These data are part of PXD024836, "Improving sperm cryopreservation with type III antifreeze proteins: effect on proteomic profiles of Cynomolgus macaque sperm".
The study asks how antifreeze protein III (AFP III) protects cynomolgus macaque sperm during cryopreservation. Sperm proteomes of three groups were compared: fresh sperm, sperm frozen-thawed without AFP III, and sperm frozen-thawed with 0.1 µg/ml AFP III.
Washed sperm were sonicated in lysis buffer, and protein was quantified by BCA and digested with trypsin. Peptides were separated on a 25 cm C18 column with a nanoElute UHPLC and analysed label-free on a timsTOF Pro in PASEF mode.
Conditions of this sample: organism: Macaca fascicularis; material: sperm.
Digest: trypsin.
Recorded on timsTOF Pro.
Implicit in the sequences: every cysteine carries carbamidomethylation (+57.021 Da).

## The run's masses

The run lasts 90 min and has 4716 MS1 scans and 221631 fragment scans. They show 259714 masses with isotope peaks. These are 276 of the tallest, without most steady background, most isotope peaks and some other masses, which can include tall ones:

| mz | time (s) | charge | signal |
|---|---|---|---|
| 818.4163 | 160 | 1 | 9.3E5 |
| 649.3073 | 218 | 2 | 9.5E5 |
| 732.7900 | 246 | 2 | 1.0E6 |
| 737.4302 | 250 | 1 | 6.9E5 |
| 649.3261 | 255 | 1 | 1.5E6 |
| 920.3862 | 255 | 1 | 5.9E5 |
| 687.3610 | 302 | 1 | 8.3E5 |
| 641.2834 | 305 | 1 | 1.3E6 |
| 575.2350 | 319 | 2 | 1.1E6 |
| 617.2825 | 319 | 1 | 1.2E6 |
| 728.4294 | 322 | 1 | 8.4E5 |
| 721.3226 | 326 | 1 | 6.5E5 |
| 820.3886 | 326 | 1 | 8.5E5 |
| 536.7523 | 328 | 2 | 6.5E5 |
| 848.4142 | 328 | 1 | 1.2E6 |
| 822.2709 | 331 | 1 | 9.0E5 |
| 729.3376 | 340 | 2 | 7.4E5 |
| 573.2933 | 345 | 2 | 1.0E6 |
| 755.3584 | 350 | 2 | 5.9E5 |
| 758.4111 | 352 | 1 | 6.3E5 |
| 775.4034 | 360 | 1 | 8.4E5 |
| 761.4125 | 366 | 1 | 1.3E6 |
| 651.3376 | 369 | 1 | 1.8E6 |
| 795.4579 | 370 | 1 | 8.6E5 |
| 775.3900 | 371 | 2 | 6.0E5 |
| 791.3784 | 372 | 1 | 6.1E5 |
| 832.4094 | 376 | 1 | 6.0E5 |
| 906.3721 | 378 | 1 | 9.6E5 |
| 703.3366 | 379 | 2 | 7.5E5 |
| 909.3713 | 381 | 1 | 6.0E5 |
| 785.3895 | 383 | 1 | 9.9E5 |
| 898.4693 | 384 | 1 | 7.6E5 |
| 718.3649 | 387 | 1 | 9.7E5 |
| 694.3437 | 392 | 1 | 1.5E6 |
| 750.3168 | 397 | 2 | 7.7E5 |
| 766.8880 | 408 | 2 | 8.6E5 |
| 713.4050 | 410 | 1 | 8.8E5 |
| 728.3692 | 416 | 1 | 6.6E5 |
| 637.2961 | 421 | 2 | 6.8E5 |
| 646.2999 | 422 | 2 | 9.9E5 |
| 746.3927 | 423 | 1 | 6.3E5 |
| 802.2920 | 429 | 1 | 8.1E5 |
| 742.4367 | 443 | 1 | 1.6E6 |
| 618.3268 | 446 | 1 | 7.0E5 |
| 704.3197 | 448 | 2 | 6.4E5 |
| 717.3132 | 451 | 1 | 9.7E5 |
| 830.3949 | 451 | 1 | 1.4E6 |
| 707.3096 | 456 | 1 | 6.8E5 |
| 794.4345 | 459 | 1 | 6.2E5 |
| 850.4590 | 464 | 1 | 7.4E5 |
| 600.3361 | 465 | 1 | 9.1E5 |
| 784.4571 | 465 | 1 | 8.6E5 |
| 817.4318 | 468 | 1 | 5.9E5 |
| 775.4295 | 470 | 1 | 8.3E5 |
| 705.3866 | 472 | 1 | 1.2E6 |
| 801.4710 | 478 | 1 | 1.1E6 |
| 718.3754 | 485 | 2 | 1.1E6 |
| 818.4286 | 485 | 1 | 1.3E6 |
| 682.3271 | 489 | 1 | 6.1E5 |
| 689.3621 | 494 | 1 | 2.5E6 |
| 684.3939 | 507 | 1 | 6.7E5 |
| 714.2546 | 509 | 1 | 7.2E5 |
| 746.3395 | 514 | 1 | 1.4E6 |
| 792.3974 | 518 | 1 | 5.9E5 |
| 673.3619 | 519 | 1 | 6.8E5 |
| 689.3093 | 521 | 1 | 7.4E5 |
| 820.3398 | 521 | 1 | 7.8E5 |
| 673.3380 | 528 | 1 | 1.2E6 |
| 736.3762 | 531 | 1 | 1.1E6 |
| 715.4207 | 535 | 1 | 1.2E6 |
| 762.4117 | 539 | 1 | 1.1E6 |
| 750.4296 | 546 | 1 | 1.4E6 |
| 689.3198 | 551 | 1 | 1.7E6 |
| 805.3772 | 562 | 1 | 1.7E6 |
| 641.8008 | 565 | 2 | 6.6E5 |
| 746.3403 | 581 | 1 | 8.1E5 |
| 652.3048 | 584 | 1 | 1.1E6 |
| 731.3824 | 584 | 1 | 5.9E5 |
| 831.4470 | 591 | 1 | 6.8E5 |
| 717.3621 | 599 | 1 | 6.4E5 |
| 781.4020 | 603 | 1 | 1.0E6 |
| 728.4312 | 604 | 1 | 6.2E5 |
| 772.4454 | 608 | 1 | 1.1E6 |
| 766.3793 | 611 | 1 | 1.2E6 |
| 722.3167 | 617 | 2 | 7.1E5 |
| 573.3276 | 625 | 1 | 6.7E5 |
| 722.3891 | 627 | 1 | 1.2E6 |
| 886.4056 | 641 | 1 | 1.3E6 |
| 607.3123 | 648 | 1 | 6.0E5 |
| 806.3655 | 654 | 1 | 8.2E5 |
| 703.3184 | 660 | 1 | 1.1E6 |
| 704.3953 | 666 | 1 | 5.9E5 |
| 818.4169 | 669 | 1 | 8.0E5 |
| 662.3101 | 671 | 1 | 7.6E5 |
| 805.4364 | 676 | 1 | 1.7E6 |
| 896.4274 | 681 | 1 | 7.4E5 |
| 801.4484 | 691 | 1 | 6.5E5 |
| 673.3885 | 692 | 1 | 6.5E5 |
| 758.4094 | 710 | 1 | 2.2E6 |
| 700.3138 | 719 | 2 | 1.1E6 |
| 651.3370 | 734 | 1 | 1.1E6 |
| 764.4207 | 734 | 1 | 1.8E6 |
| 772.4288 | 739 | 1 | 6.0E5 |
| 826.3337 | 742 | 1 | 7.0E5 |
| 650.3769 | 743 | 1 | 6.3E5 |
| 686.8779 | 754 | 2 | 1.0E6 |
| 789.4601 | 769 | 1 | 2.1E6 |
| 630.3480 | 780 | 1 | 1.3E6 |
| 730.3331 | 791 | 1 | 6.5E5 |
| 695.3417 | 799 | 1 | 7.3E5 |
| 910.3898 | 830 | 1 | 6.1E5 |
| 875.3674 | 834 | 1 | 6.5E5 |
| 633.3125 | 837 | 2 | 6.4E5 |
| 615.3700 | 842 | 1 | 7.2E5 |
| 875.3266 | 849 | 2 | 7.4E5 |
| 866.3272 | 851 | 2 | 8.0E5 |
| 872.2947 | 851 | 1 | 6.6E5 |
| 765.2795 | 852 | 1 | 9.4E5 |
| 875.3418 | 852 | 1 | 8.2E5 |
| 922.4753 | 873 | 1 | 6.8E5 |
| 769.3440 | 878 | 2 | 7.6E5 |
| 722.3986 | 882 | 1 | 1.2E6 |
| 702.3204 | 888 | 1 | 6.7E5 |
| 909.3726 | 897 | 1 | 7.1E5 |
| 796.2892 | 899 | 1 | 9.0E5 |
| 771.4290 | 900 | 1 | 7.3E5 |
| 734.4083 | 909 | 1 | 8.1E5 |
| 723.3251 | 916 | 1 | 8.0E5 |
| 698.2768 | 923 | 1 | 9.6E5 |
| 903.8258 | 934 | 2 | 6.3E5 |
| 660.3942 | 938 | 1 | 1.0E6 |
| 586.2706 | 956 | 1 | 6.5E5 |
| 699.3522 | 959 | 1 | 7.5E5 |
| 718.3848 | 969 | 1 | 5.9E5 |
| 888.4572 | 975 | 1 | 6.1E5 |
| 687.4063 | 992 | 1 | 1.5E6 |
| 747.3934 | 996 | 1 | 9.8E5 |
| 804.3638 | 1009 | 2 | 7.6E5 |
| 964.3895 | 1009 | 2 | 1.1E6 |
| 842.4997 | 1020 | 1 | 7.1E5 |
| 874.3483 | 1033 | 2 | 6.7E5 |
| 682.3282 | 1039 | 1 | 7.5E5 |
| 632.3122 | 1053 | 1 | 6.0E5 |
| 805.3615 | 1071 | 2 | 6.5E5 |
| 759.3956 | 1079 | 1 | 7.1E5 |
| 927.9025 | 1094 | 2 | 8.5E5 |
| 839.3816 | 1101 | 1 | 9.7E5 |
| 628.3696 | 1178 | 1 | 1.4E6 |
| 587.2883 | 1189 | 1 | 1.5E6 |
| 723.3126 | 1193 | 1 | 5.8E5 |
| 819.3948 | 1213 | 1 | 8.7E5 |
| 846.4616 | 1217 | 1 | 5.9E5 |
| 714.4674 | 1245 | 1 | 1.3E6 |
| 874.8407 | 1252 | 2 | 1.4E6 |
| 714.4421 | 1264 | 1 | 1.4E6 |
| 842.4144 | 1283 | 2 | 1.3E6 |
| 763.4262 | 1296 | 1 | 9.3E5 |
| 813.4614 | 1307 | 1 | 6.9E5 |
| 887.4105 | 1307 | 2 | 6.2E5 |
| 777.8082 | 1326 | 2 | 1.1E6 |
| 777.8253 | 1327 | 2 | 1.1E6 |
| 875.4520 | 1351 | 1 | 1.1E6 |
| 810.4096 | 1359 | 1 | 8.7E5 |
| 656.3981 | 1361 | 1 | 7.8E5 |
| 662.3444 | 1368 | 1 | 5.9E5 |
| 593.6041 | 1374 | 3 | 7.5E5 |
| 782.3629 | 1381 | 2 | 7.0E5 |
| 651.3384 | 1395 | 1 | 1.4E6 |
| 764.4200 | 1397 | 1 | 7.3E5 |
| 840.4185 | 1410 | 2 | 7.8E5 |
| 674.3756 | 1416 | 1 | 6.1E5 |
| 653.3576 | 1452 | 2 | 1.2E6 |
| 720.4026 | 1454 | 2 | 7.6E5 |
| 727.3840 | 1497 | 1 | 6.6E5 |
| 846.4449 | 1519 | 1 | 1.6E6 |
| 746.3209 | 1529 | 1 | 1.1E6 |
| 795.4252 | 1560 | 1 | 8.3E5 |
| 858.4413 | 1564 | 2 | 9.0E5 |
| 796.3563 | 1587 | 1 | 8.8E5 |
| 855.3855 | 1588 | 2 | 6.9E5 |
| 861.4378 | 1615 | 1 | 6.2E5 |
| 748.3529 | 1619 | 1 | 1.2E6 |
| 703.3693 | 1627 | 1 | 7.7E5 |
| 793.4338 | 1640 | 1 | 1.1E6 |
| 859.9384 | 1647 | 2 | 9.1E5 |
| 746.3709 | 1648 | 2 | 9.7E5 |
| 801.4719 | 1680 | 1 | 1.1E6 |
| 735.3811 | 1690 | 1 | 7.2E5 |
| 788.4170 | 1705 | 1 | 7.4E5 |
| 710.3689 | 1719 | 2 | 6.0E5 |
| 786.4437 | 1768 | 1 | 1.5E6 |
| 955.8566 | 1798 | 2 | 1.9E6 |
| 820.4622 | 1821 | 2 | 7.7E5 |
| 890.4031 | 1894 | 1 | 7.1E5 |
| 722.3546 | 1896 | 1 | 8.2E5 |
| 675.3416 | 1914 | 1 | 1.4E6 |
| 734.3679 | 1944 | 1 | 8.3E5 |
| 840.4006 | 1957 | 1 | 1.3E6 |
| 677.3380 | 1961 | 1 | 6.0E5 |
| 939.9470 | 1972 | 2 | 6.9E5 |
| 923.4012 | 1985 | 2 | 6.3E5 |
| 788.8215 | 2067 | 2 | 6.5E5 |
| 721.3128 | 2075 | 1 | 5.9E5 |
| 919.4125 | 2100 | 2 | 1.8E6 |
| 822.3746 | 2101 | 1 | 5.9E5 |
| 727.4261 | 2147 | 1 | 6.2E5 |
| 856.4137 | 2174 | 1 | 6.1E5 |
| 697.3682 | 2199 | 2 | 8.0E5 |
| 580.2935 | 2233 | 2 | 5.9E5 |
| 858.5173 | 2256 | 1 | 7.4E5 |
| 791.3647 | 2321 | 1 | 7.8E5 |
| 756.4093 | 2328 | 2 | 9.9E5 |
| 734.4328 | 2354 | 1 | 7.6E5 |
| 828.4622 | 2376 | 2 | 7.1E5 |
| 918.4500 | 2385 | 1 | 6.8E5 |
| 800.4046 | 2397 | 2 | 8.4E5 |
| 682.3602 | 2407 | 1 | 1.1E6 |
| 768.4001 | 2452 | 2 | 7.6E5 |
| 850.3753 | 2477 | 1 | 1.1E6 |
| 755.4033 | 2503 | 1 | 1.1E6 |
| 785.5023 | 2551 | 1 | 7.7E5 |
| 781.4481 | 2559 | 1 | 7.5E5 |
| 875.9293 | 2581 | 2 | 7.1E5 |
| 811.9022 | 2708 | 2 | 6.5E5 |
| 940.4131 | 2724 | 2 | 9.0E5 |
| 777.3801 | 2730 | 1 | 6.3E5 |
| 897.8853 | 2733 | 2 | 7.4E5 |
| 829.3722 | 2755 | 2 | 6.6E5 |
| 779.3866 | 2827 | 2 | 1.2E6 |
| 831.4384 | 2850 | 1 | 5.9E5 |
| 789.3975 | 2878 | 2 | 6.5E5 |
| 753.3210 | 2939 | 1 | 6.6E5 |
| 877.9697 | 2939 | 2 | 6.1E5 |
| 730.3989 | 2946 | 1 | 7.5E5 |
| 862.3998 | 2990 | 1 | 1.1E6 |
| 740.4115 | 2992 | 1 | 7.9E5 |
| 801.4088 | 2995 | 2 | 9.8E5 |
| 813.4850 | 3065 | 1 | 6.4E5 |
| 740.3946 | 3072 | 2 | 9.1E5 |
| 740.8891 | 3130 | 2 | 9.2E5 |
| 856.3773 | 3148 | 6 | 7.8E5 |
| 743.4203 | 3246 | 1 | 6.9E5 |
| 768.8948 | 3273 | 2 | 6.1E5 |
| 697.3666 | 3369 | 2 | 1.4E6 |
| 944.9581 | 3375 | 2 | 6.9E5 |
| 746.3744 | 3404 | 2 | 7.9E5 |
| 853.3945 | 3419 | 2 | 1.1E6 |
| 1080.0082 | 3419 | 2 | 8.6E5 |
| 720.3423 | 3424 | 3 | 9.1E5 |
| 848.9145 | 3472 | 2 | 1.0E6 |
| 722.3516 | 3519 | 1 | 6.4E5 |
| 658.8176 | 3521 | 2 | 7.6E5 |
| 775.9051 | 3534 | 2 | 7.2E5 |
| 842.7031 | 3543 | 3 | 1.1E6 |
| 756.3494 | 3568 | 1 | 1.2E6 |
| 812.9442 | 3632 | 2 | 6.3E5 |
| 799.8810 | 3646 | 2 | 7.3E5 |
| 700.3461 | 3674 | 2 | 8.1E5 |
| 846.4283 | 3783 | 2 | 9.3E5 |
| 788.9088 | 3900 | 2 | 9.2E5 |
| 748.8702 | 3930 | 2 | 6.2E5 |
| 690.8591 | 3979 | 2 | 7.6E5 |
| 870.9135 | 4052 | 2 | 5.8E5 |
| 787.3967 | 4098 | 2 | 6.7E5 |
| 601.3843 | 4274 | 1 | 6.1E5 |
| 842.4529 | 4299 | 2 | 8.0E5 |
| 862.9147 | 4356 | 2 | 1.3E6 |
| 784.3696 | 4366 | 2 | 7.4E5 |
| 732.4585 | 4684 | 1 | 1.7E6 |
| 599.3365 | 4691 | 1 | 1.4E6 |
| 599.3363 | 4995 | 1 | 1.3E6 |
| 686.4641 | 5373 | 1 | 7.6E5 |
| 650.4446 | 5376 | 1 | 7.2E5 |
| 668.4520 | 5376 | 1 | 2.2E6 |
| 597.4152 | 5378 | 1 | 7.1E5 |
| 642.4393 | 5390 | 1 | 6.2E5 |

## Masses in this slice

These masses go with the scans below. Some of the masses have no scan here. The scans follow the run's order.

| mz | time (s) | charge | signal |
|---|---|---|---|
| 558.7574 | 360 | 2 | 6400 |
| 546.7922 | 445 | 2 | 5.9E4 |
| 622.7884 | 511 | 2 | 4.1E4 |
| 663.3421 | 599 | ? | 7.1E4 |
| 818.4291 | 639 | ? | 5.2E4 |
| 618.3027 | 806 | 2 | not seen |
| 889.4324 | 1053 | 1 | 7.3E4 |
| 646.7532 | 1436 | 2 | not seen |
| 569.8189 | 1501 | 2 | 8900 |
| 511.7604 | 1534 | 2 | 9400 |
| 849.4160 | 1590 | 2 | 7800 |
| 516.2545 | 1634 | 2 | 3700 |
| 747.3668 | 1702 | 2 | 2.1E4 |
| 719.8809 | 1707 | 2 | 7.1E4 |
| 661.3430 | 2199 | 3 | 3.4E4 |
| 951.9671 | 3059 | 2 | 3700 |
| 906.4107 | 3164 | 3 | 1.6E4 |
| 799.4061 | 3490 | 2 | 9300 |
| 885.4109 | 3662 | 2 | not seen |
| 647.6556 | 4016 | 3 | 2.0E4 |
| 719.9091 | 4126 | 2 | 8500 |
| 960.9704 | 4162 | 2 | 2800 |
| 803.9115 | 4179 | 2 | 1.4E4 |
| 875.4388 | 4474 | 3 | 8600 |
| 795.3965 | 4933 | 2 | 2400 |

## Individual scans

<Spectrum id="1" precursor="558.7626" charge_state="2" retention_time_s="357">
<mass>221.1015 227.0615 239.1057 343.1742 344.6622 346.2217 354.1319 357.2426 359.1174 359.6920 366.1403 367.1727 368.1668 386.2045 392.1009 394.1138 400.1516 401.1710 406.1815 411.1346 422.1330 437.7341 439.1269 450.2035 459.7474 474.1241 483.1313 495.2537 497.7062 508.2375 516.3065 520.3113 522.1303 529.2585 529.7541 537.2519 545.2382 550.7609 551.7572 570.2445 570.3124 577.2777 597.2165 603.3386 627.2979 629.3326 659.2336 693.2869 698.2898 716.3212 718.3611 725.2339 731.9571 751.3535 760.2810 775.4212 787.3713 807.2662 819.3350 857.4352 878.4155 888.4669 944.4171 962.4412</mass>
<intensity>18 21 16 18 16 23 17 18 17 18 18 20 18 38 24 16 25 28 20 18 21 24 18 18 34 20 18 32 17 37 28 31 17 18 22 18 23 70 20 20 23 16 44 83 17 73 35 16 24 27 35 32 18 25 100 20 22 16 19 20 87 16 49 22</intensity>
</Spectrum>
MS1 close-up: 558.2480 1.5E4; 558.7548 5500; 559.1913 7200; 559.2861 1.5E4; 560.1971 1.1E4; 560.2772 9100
Best candidate: THQDDYPIK (confidence 98%)
Matched peaks: 221.1015 -> b(2)-H2O; 357.2426 -> y(3); 359.1174 -> QDD internal; 367.1727 -> b(3); 508.2375 -> y(8)(2+); 520.3113 -> y(4); 597.2165 -> b(5); 760.2810 -> b(6); 878.4155 -> y(7)

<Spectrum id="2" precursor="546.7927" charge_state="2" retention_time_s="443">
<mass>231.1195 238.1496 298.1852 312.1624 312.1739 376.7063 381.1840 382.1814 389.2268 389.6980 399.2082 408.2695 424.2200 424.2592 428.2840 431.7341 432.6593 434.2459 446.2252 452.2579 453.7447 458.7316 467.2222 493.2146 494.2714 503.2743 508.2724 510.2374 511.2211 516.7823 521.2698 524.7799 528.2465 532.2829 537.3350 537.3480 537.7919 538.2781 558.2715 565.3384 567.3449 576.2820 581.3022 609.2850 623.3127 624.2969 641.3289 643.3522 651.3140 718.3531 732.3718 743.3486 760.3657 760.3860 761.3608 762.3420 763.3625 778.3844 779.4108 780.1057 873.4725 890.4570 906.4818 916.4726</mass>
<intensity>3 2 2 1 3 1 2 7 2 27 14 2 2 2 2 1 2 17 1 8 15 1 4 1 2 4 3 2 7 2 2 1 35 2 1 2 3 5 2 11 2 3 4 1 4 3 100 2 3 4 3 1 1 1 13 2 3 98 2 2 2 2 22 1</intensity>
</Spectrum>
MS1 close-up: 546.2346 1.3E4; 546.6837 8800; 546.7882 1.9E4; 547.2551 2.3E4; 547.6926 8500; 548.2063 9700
Best candidate: SVKHLESHR (confidence 99%)
Matched peaks: 312.1624 -> y(5)-H2O(2+); 312.1739 -> y(2); 381.1840 -> y(6)-NH3(2+); 382.1814 -> y(3)-NH3; 389.6980 -> y(6)(2+); 399.2082 -> y(3); 424.2592 -> a(4); 434.2459 -> b(4)-H2O; 452.2579 -> b(4); 453.7447 -> y(7)(2+); 467.2222 -> HLES internal; 494.2714 -> y(8)-H2O(2+); 503.2743 -> y(8)(2+); 510.2374 -> y(4)-H2O; 511.2211 -> y(4)-NH3; 528.2465 -> y(4); 537.3480 -> a(5); 537.7919 -> prec-H2O(2+); 538.2781 -> prec-NH3(2+); 565.3384 -> b(5); 623.3127 -> y(5)-H2O; 624.2969 -> y(5)-NH3; 641.3289 -> y(5); 760.3860 -> y(6)-H2O; 761.3608 -> y(6)-NH3; 778.3844 -> y(6); 906.4818 -> y(7)

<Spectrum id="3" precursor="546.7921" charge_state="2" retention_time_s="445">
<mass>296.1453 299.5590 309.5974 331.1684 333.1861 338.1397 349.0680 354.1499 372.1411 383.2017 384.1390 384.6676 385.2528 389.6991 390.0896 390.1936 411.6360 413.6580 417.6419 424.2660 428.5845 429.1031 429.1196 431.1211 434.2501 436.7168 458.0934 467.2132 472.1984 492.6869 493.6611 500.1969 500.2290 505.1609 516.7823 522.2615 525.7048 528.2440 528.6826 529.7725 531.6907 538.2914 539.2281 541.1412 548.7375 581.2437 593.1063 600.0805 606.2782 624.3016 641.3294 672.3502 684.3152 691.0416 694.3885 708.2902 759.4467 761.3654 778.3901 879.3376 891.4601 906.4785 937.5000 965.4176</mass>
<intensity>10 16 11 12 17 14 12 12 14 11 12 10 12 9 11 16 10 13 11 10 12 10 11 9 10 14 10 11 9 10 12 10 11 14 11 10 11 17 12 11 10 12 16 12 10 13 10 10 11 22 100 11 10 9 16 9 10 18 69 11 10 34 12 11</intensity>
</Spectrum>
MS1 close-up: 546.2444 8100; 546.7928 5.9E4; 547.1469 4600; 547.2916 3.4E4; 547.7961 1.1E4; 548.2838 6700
Same precursor as scan 2 and at about the same time. Shared peaks include scan 2's y(4), y(5), y(6), y(6)(2+) and y(7).
Best candidate: SVKHLESHR (confidence 99%)
Matched peaks: 389.6991 -> y(6)(2+); 434.2501 -> b(4)-H2O; 528.2440 -> y(4); 538.2914 -> prec-NH3(2+); 624.3016 -> y(5)-NH3; 641.3294 -> y(5); 694.3885 -> b(6); 761.3654 -> y(6)-NH3; 778.3901 -> y(6); 906.4785 -> y(7)

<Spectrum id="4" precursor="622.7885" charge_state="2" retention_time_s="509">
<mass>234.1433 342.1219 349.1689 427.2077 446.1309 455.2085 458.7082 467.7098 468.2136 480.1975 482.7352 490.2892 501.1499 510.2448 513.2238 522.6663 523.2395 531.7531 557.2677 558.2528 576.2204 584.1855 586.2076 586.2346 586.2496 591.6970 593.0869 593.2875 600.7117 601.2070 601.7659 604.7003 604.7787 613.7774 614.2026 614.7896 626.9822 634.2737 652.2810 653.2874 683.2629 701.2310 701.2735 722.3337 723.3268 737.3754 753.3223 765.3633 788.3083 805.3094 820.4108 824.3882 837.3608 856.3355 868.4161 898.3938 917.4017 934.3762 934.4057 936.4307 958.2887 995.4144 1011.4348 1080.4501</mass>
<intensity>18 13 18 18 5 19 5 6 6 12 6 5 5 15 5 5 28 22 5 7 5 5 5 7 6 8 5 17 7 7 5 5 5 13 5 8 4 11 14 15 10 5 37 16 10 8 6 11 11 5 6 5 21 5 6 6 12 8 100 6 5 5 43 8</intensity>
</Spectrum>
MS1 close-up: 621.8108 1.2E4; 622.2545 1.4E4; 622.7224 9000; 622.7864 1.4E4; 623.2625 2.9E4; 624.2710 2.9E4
Best candidate: [Glu->pyro-Glu]-EAKPDELMDSK (confidence 70%)
Matched peaks: 234.1433 -> y(2); 349.1689 -> y(3); 455.2085 -> PDEL internal; 458.7082 -> y(8)-H2O(2+); 467.7098 -> y(8)(2+); 468.2136 -> y(8)(2+) 13C; 523.2395 -> y(9)-NH3(2+); 531.7531 -> y(9)(2+); 586.2496 -> PDELM internal; 593.2875 -> y(5); 613.7774 -> prec-H2O(2+); 634.2737 -> b(6)-H2O; 652.2810 -> b(6); 701.2735 -> PDELMD internal; 722.3337 -> y(6); 737.3754 -> a(7); 765.3633 -> b(7); 837.3608 -> y(7); 917.4017 -> y(8)-NH3; 934.4057 -> y(8); 1011.4348 -> b(9); 1080.4501 -> b(10)-H2O

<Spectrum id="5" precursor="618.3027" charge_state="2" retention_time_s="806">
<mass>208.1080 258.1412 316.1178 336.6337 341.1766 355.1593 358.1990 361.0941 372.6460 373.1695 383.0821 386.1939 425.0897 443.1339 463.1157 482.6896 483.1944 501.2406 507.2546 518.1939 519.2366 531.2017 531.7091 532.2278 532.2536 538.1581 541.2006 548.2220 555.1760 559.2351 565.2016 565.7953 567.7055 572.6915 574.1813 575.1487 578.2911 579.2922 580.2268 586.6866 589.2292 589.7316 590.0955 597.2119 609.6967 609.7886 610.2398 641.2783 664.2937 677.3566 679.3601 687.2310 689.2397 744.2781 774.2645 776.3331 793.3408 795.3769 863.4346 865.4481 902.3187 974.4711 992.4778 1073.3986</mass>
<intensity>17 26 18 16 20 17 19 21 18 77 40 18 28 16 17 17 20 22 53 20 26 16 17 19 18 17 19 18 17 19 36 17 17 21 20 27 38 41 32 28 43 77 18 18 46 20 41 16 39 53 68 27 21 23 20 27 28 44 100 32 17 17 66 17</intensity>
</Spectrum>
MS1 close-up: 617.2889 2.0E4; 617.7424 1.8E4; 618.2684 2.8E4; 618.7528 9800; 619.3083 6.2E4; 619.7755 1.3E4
Best candidate: DKEWVAMQTK (confidence 99%)
Matched peaks: 355.1593 -> b(3)-H2O; 373.1695 -> b(3); 507.2546 -> y(4); 578.2911 -> y(5); 609.7886 -> prec-NH3(2+); 677.3566 -> y(6); 863.4346 -> y(7); 974.4711 -> y(8)-H2O; 992.4778 -> y(8)

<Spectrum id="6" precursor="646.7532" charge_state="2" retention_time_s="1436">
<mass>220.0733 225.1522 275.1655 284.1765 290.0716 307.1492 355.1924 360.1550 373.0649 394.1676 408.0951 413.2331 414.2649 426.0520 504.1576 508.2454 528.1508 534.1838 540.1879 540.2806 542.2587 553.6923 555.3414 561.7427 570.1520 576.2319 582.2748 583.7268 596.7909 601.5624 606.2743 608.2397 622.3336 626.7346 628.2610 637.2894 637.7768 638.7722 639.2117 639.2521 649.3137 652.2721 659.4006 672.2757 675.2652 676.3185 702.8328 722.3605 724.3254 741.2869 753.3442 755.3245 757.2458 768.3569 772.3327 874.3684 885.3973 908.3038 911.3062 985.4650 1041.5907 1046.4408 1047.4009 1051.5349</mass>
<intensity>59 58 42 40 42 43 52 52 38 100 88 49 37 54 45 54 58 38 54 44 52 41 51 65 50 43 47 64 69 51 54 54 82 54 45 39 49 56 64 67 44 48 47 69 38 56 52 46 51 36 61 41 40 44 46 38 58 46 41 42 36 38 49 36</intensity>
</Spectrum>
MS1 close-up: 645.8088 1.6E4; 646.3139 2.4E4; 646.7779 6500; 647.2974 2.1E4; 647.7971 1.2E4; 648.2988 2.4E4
Best candidate: no reliable match

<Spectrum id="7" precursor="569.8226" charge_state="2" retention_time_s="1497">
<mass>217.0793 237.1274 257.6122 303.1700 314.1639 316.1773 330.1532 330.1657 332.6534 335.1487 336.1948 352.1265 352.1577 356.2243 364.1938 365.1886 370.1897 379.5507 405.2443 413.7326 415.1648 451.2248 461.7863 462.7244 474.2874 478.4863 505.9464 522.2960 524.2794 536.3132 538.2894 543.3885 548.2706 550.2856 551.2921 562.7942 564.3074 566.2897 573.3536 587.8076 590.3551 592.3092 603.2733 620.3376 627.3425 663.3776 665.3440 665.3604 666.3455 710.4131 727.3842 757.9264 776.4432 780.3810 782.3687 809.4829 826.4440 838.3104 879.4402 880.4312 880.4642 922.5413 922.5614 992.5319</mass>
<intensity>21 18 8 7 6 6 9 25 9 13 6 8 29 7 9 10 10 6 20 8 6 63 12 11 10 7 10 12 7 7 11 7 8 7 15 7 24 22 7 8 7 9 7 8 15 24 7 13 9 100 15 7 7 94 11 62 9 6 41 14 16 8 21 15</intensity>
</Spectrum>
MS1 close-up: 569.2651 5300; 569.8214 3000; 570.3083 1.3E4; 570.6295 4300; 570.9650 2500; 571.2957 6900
Best candidate: SELVHVDVIK (confidence 99%)
Matched peaks: 217.0793 -> b(2); 330.1657 -> b(3); 352.1577 -> HVD internal; 405.2443 -> y(7)(2+); 451.2248 -> VHVD internal; 461.7863 -> y(8)(2+); 474.2874 -> y(4); 538.2894 -> a(5); 548.2706 -> b(5)-H2O; 566.2897 -> b(5); 573.3536 -> y(5); 665.3604 -> b(6); 710.4131 -> y(6); 780.3810 -> b(7); 809.4829 -> y(7); 879.4402 -> b(8); 922.5614 -> y(8); 992.5319 -> b(9)

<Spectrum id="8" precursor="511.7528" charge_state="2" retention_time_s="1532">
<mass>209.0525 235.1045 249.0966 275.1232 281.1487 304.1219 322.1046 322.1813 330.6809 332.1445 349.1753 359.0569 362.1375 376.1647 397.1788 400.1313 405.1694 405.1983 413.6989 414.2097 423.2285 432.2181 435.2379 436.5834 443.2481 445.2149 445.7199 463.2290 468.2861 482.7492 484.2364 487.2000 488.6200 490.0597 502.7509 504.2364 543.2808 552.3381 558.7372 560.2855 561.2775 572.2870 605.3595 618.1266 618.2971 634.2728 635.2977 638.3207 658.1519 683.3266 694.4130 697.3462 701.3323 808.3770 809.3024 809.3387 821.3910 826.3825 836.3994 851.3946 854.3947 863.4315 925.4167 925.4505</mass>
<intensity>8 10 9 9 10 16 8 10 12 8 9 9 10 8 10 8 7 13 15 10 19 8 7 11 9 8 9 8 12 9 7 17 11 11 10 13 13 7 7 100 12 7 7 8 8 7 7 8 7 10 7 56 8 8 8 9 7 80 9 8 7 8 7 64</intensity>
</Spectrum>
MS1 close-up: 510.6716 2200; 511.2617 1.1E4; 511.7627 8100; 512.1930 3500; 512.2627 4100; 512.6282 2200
Best candidate: PVEHHTFR (confidence 99%)
Matched peaks: 275.1232 -> HH internal; 322.1813 -> y(2); 349.1753 -> y(5)(2+); 376.1647 -> HHT internal; 413.6989 -> y(6)(2+); 423.2285 -> y(3); 445.2149 -> b(4)-H2O; 463.2290 -> b(4); 502.7509 -> prec-H2O(2+); 560.2855 -> y(4); 683.3266 -> b(6)-H2O; 697.3462 -> y(5); 701.3323 -> b(6); 808.3770 -> y(6)-H2O; 826.3825 -> y(6); 925.4505 -> y(7)

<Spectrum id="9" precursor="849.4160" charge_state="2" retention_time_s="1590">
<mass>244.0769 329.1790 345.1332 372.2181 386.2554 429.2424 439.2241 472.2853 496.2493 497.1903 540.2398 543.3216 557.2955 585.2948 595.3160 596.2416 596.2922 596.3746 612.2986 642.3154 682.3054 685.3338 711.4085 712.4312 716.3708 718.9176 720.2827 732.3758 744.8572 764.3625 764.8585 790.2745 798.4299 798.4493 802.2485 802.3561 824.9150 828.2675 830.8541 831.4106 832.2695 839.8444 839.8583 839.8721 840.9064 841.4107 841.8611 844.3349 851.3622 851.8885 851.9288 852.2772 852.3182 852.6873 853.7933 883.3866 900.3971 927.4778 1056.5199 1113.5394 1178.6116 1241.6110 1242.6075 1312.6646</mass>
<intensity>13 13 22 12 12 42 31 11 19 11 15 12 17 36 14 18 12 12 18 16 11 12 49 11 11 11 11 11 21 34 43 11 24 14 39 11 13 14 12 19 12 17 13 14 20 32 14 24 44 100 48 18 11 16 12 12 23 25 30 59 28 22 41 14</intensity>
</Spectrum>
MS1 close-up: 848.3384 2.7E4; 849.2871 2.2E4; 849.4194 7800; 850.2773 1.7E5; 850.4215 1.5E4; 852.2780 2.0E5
Best candidate: GLGTGAGAGEESPAASLPR (confidence 99%)
Matched peaks: 329.1790 -> b(4); 439.2241 -> b(6)-H2O; 472.2853 -> y(4); 496.2493 -> b(7)-H2O; 543.3216 -> y(5); 557.2955 -> a(8); 585.2948 -> b(8); 612.2986 -> y(13)-H2O(2+); 642.3154 -> b(9); 685.3338 -> y(15)(2+); 711.4085 -> y(7); 764.3625 -> y(17)(2+); 764.8585 -> y(17)(2+) 13C; 798.4493 -> y(8); 840.9064 -> prec-NH3(2+); 841.4107 -> prec-NH3(2+) 13C; 900.3971 -> b(11); 927.4778 -> y(9); 1056.5199 -> y(10); 1113.5394 -> y(11); 1241.6110 -> y(13)

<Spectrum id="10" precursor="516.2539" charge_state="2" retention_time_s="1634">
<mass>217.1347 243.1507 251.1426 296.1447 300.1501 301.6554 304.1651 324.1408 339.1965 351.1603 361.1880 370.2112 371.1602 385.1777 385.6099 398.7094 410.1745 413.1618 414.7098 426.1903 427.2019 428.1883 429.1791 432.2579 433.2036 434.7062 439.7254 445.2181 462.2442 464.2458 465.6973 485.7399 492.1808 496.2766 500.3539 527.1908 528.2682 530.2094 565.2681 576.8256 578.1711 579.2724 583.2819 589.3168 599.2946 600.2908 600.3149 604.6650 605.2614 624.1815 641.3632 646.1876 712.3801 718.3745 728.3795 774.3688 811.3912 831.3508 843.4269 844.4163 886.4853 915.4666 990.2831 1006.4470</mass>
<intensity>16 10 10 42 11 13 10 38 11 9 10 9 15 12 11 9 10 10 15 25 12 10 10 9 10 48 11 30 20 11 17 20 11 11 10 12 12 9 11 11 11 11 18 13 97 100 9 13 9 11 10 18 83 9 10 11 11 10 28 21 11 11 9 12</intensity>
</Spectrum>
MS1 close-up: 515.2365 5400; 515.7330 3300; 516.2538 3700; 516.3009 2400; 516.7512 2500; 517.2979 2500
Best candidate: TSMIHWTR (confidence 95%)
Matched peaks: 300.1501 -> y(4)(2+); 433.2036 -> b(4); 445.2181 -> y(3)-NH3; 462.2442 -> y(3); 599.2946 -> y(4); 712.3801 -> y(5); 843.4269 -> y(6)

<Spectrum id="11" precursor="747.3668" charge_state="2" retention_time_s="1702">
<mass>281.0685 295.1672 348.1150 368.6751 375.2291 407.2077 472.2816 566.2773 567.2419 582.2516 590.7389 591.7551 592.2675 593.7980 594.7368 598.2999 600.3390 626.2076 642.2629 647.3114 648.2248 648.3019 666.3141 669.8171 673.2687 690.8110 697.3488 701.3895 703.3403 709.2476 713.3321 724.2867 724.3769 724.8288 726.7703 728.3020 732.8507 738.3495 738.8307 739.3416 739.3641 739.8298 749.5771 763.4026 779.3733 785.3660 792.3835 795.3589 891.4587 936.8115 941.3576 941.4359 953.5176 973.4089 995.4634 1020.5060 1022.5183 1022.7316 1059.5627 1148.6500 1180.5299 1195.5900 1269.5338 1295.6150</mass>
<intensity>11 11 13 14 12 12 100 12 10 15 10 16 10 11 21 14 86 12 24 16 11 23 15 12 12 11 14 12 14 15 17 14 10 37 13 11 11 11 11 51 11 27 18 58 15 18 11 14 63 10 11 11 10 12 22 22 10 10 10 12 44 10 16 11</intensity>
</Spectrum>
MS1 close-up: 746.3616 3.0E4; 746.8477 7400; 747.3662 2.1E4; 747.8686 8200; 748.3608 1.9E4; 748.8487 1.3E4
Best candidate: TVLCEQYQPSLR (confidence 99%)
Matched peaks: 375.2291 -> y(3); 472.2816 -> y(4); 582.2516 -> y(9)-NH3(2+); 600.3390 -> y(5); 647.3114 -> y(10)(2+); 713.3321 -> b(6)-H2O; 763.4026 -> y(6); 891.4587 -> y(7); 1020.5060 -> y(8); 1180.5299 -> y(9)

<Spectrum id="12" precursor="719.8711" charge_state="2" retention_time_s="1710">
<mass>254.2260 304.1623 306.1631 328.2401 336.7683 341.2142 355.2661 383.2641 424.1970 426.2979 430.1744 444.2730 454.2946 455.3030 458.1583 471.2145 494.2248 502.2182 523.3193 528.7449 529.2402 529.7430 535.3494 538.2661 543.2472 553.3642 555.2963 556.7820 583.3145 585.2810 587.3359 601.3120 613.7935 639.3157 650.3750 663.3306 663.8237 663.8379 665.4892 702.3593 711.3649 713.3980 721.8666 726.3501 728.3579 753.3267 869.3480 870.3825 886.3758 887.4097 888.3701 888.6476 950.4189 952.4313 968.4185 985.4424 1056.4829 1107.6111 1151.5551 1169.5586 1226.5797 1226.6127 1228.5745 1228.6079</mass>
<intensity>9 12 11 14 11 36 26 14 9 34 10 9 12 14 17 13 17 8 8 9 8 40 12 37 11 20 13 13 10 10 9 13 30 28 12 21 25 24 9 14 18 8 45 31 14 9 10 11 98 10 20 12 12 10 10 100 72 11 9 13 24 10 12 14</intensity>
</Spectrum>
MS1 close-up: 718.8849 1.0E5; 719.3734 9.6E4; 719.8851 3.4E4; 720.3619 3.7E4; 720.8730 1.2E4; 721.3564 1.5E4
Best candidate: LVGLAVCSTPHER (confidence 99%)
Matched peaks: 304.1623 -> y(2); 341.2142 -> VGLA internal; 355.2661 -> a(4); 383.2641 -> b(4); 424.1970 -> y(3)-NH3; 454.2946 -> b(5); 528.7449 -> y(9)(2+); 535.3494 -> b(6)-H2O; 538.2661 -> y(4); 553.3642 -> b(6); 585.2810 -> y(10)(2+); 613.7935 -> y(11)(2+); 639.3157 -> y(5); 663.3306 -> y(12)(2+); 663.8379 -> y(12)(2+) 13C; 711.3649 -> prec-NH3(2+); 713.3980 -> b(7); 726.3501 -> y(6); 869.3480 -> y(7)-NH3; 886.3758 -> y(7); 968.4185 -> y(8)-NH3; 985.4424 -> y(8); 1056.4829 -> y(9); 1151.5551 -> y(10)-H2O; 1169.5586 -> y(10); 1226.5797 -> y(11)

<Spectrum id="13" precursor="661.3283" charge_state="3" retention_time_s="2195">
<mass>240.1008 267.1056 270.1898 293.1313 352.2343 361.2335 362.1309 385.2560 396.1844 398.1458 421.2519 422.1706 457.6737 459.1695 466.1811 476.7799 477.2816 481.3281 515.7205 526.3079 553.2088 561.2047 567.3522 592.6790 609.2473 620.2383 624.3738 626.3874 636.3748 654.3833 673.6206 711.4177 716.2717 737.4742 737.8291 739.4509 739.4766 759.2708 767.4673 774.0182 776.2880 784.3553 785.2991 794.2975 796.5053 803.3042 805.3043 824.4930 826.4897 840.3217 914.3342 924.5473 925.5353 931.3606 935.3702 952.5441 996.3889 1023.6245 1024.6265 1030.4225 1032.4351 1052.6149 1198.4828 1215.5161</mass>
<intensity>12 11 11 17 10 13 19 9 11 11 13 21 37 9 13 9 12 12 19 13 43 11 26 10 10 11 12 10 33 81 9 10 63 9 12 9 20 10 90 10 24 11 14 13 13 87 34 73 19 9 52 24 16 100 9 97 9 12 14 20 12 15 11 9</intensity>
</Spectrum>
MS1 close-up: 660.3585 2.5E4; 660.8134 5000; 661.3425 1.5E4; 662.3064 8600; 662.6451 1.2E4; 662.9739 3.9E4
Best candidate: IRPISSIGQVQSYMEHH (confidence 99%)
Matched peaks: 267.1056 -> EH internal; 270.1898 -> b(2); 293.1313 -> y(2); 398.1458 -> MEH internal; 422.1706 -> y(3); 457.6737 -> y(7)-NH3(2+); 466.1811 -> y(7)(2+); 476.7799 -> b(9)(2+); 515.7205 -> y(8)(2+); 526.3079 -> b(10)(2+); 553.2088 -> y(4); 561.2047 -> YMEH internal; 567.3522 -> b(5); 626.3874 -> a(6); 636.3748 -> b(6)-H2O; 654.3833 -> b(6); 716.2717 -> y(5); 739.4766 -> a(7); 767.4673 -> b(7); 785.2991 -> y(6)-H2O; 803.3042 -> y(6); 824.4930 -> b(8); 914.3342 -> y(7)-NH3; 924.5473 -> a(9); 931.3606 -> y(7); 952.5441 -> b(9); 1030.4225 -> y(8); 1198.4828 -> y(10)-NH3; 1215.5161 -> y(10)

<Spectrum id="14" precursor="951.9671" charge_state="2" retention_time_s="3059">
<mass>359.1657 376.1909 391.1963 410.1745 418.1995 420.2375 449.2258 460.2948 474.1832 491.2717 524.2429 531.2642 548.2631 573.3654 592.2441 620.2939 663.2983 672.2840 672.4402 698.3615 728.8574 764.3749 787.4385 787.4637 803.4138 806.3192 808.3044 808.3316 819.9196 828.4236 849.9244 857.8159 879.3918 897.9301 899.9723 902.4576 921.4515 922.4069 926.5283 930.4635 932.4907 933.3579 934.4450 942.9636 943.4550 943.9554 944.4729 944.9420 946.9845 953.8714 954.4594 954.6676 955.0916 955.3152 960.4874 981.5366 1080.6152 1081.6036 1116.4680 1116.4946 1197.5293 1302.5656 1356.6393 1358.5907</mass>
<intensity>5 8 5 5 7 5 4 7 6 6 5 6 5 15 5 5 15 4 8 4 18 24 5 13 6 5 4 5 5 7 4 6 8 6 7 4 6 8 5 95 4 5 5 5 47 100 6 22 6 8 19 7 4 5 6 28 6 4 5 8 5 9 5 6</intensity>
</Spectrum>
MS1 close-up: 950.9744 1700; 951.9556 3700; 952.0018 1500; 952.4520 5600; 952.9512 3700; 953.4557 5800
Best candidate: GFK[Carbamyl]ATDCVGHDVATLLR (confidence 80%); or [Carbamyl]-GFKATDCVGHDVATLLR (confidence 5%)
Localization is not certain.
Matched peaks (best match): 359.1657 -> b(3)-NH3; 376.1909 -> b(3); 491.2717 -> y(9)(2+); 531.2642 -> b(5)-NH3; 573.3654 -> y(5); 663.2983 -> b(6); 672.4402 -> y(6); 728.8574 -> y(13)(2+); 764.3749 -> y(14)(2+); 787.4637 -> y(7); 806.3192 -> b(7)-NH3; 849.9244 -> y(15)(2+); 922.4069 -> b(8); 942.9636 -> prec-H2O(2+); 943.4550 -> prec-NH3(2+); 943.9554 -> prec-NH3(2+) 13C; 981.5366 -> y(9); 1080.6152 -> y(10); 1116.4946 -> b(10)

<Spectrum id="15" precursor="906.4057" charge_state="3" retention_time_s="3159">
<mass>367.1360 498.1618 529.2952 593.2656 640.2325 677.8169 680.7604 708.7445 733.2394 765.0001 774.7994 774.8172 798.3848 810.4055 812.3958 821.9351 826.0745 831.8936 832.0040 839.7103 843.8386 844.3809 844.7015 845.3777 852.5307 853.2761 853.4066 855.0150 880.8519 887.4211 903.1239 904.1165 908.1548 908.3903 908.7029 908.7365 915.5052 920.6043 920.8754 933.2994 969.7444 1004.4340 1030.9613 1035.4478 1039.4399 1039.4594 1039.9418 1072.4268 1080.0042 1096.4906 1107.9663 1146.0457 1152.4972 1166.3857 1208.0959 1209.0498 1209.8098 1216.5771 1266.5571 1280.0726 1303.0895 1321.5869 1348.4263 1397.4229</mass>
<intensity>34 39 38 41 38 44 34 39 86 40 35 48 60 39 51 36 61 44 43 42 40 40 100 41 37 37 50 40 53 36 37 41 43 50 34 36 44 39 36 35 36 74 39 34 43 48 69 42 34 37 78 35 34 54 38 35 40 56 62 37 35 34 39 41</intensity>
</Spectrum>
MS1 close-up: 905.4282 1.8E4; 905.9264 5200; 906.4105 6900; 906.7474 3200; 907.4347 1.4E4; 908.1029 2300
Best candidate: SVNPELATMSYFHPSEGVSDTSFSK (confidence 60%)
Matched peaks: 844.3809 -> y(15)(2+); 853.4066 -> y(8)-NH3; 1030.9613 -> y(19)-NH3(2+); 1039.4594 -> y(19)(2+); 1209.0498 -> y(22)(2+)

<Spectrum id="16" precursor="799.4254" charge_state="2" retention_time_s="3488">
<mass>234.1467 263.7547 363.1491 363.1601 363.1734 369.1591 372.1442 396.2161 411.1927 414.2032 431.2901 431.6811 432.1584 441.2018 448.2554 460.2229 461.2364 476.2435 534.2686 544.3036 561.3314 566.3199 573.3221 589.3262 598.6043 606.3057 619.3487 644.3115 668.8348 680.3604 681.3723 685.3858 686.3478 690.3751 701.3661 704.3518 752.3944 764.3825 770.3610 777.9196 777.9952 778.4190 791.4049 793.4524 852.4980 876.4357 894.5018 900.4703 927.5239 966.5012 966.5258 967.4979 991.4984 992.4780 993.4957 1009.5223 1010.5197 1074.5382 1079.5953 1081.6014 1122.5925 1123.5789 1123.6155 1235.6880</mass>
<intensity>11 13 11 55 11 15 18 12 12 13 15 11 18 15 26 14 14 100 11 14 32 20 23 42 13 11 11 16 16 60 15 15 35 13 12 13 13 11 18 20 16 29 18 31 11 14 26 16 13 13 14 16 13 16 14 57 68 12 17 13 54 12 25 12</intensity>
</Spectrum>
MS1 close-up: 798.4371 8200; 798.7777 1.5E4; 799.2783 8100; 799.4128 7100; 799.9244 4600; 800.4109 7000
Best candidate: TNFLIDTIAK[Carbamyl]QYK (confidence 75%); or TNFLIDTIAKQYK[Carbamyl] (confidence 10%)
Localization is not certain.
Matched peaks (best match): 363.1601 -> b(3); 476.2435 -> b(4); 561.3314 -> a(5); 589.3262 -> b(5); 680.3604 -> y(5); 686.3478 -> b(6)-H2O; 704.3518 -> b(6); 793.4524 -> y(6); 894.5018 -> y(7); 900.4703 -> b(8)-H2O; 991.4984 -> y(8)-H2O; 992.4780 -> y(8)-NH3; 1009.5223 -> y(8); 1010.5197 -> y(8) 13C; 1122.5925 -> y(9); 1235.6880 -> y(10)

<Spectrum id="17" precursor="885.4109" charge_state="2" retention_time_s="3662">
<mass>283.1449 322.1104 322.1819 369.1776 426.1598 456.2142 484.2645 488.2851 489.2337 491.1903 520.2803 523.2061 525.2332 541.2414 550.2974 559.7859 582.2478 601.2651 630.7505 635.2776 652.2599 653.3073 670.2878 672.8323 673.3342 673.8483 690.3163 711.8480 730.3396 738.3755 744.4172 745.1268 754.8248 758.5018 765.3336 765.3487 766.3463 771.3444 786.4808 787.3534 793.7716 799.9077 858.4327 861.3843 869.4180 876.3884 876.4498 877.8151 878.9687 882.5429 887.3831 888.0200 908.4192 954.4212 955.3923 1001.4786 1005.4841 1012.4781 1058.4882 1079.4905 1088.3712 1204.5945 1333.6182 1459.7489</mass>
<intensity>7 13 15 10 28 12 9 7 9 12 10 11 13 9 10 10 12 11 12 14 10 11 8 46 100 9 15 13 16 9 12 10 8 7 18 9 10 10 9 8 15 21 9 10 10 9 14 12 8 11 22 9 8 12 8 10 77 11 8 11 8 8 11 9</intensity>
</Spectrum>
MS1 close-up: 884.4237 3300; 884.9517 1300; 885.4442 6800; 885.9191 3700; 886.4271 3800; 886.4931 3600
Best candidate: YFDPEIPKDDLDFR (confidence 90%)
Matched peaks: 283.1449 -> a(2); 322.1819 -> y(2); 426.1598 -> b(3); 523.2061 -> b(4); 550.2974 -> y(4); 559.7859 -> y(9)(2+); 652.2599 -> b(5); 672.8323 -> y(11)(2+); 730.3396 -> y(12)(2+); 765.3336 -> b(6); 908.4192 -> y(7); 1005.4841 -> y(8); 1333.6182 -> b(11)

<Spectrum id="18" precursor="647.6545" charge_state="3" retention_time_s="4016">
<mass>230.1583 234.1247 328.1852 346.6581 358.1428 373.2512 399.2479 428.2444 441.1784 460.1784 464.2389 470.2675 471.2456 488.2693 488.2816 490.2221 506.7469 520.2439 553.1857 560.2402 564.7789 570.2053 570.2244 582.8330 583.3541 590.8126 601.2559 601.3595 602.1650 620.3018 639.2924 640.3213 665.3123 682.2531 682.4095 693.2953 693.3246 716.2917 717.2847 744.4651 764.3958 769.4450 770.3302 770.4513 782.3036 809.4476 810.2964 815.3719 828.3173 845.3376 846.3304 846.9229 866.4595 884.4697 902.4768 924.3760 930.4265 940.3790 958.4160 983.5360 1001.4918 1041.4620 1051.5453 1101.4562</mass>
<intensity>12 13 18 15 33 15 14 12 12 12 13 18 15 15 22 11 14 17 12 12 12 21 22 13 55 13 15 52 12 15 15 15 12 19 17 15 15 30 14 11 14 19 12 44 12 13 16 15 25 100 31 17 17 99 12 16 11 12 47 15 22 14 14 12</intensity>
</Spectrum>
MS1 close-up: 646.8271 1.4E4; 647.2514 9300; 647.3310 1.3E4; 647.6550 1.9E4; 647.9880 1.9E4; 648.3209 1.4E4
Best candidate: no confident match

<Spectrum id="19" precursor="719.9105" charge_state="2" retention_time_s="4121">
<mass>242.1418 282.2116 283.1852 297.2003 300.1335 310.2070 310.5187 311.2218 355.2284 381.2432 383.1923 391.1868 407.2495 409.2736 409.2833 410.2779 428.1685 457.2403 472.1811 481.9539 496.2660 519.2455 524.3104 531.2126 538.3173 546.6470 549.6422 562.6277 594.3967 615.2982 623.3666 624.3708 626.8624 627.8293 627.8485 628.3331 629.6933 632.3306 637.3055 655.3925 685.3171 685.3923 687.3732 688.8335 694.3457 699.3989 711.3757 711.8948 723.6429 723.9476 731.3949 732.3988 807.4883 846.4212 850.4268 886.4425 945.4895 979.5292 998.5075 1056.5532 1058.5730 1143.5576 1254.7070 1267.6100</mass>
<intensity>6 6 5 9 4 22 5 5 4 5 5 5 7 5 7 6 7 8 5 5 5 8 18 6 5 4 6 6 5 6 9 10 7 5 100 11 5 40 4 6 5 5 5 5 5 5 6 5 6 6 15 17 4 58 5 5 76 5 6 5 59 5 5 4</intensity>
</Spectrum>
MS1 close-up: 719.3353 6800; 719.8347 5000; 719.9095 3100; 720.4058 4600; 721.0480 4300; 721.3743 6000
Best candidate: AIPVLVDVLQDTR (confidence 99%)
Matched peaks: 310.2070 -> IPV internal; 381.2432 -> b(4); 391.1868 -> y(3); 409.2736 -> PVLV internal; 519.2455 -> y(4); 615.2982 -> y(5)-NH3; 623.3666 -> PVLVDV internal; 627.8485 -> y(11)(2+); 632.3306 -> y(5); 731.3949 -> y(6); 807.4883 -> b(8); 846.4212 -> y(7); 945.4895 -> y(8); 1058.5730 -> y(9)

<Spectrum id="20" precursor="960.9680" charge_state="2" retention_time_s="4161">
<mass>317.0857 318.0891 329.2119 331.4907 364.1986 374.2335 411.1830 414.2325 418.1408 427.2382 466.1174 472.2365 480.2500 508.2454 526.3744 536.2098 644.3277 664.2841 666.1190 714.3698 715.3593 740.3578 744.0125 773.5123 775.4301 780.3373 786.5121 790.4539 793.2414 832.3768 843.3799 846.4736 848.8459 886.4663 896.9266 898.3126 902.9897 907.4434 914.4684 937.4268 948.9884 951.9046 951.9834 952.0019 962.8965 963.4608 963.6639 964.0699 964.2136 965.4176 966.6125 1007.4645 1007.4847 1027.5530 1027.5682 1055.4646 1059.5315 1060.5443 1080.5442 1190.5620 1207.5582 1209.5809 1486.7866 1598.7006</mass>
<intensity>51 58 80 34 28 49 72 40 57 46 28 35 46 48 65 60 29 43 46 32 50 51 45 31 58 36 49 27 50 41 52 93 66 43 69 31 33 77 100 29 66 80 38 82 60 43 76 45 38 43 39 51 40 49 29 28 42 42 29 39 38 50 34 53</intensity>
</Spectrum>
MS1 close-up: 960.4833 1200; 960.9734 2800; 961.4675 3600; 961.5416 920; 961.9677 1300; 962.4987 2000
Best candidate: KIDDIETVINMLCNSR (confidence 55%)
Matched peaks: 329.2119 -> a(3); 472.2365 -> b(4); 714.3698 -> b(6); 780.3373 -> y(6); 896.9266 -> y(15)(2+); 914.4684 -> b(8); 951.9834 -> prec-H2O(2+); 1007.4847 -> y(8); 1027.5682 -> b(9); 1190.5620 -> y(10)-NH3

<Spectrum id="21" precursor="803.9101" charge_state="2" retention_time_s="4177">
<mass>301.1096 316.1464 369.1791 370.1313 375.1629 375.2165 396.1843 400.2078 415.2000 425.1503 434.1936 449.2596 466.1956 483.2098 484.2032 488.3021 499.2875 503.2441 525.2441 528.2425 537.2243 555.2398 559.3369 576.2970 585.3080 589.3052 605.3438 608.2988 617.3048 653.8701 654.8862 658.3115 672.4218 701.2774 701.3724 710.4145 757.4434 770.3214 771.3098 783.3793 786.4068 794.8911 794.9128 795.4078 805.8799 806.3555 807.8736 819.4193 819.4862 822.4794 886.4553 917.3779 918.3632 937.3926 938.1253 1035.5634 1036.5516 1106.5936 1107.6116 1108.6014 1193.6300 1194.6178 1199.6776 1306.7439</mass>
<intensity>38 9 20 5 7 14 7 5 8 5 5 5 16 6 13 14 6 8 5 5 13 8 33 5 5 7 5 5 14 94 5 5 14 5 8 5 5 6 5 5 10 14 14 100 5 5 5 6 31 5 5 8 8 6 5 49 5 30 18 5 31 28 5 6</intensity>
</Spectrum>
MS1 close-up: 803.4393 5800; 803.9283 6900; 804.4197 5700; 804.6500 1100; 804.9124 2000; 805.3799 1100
Best candidate: QGDISASEFLALVEK (confidence 99%)
Matched peaks: 301.1096 -> b(3); 316.1464 -> DIS internal; 375.2165 -> y(3); 396.1843 -> b(4)-H2O; 483.2098 -> b(5)-H2O; 484.2032 -> b(5)-NH3; 488.3021 -> y(4); 555.2398 -> b(6)-NH3; 559.3369 -> y(5); 672.4218 -> y(6); 770.3214 -> b(8)-H2O; 771.3098 -> b(8)-NH3; 794.9128 -> prec-H2O(2+); 795.4078 -> prec-NH3(2+); 819.4862 -> y(7); 917.3779 -> b(9)-H2O; 918.3632 -> b(9)-NH3; 1035.5634 -> y(9); 1106.5936 -> y(10); 1193.6300 -> y(11)

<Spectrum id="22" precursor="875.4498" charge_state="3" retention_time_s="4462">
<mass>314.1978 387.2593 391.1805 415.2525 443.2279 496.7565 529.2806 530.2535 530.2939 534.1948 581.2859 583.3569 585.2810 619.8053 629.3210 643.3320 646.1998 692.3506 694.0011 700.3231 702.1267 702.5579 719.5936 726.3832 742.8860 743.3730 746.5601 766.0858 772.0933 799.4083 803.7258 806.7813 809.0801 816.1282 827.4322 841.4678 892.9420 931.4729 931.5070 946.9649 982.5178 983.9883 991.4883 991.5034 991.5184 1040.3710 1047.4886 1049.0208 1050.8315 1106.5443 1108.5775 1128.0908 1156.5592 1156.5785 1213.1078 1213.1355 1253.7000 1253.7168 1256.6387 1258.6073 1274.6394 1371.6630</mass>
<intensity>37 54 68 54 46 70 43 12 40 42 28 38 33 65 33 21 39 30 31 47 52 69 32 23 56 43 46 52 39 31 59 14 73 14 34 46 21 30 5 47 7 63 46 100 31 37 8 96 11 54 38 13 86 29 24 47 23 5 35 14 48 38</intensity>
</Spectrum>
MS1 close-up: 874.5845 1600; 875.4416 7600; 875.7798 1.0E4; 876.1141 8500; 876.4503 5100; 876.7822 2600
Best candidate: SILTNNPTWIIDPIDGTTNFVHR (confidence 90%)
Matched peaks: 387.2593 -> a(4); 415.2525 -> b(4); 619.8053 -> y(11)-H2O(2+); 643.3320 -> b(6); 742.8860 -> y(13)(2+); 799.4083 -> y(14)(2+); 931.4729 -> y(8); 982.5178 -> y(17)-H2O(2+); 991.5034 -> y(17)(2+); 1253.7000 -> b(11); 1256.6387 -> y(11); 1371.6630 -> y(12)

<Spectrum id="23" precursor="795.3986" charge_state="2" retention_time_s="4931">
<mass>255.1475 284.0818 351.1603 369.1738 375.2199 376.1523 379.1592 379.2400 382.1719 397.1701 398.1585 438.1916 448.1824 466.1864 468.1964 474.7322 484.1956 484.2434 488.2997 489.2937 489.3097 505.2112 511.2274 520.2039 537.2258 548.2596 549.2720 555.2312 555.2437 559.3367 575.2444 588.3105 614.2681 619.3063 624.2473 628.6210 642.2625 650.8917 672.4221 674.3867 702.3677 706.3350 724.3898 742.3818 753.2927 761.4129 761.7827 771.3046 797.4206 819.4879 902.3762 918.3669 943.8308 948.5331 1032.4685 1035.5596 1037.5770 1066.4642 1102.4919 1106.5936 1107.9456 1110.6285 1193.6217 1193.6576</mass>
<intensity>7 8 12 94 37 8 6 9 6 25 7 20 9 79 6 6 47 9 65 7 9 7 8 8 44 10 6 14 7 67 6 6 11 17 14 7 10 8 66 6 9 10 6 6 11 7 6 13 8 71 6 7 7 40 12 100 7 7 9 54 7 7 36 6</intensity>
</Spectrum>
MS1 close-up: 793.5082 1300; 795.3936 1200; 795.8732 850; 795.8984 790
Against scan 21, this peptide measures about 17.02 Da lighter. Recurring here: scan 21's y(3), y(4), y(5), y(6), y(7), y(9), y(10) and y(11). Moved by the same mass: that scan's b(3) to 284.0818.
Best candidate: [Gln->pyro-Glu]-QGDISASEFLALVEK (confidence 99%)
Matched peaks: 284.0818 -> b(3); 369.1738 -> a(4); 375.2199 -> y(3); 379.1592 -> b(4)-H2O; 397.1701 -> b(4); 466.1864 -> b(5)-H2O; 484.1956 -> b(5); 488.2997 -> y(4); 537.2258 -> b(6)-H2O; 555.2437 -> b(6); 559.3367 -> y(5); 588.3105 -> y(11)-H2O(2+); 614.2681 -> a(7); 624.2473 -> b(7)-H2O; 642.2625 -> b(7); 672.4221 -> y(6); 702.3677 -> y(13)-H2O(2+); 753.2927 -> b(8)-H2O; 771.3046 -> b(8); 819.4879 -> y(7); 918.3669 -> b(9); 948.5331 -> y(8); 1035.5596 -> y(9); 1102.4919 -> b(11); 1106.5936 -> y(10); 1193.6217 -> y(11)

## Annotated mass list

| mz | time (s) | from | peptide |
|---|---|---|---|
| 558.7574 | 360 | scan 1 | THQDDYPIK |
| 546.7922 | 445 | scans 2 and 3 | SVKHLESHR |
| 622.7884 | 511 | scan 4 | [Glu->pyro-Glu]-EAKPDELMDSK (uncertain) |
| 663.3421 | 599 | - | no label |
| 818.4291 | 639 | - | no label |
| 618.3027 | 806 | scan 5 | DKEWVAMQTK |
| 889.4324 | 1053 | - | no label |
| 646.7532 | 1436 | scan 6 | no label |
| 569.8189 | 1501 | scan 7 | SELVHVDVIK |
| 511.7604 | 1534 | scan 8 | PVEHHTFR |
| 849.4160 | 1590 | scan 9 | GLGTGAGAGEESPAASLPR |
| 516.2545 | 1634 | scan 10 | TSMIHWTR |
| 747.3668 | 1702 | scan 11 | TVLCEQYQPSLR |
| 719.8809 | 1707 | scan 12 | LVGLAVCSTPHER |
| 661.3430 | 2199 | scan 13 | IRPISSIGQVQSYMEHH |
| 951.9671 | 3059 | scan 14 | GFK[Carbamyl]ATDCVGHDVATLLR (site uncertain) |
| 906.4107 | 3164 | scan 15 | SVNPELATMSYFHPSEGVSDTSFSK (uncertain) |
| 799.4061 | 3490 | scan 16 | TNFLIDTIAK[Carbamyl]QYK (site uncertain) |
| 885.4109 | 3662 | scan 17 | YFDPEIPKDDLDFR |
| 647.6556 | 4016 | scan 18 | no label |
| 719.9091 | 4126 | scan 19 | AIPVLVDVLQDTR |
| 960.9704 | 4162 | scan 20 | KIDDIETVINMLCNSR (uncertain) |
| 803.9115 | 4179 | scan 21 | QGDISASEFLALVEK |
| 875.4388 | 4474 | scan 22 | SILTNNPTWIIDPIDGTTNFVHR |
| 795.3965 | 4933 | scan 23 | [Gln->pyro-Glu]-QGDISASEFLALVEK |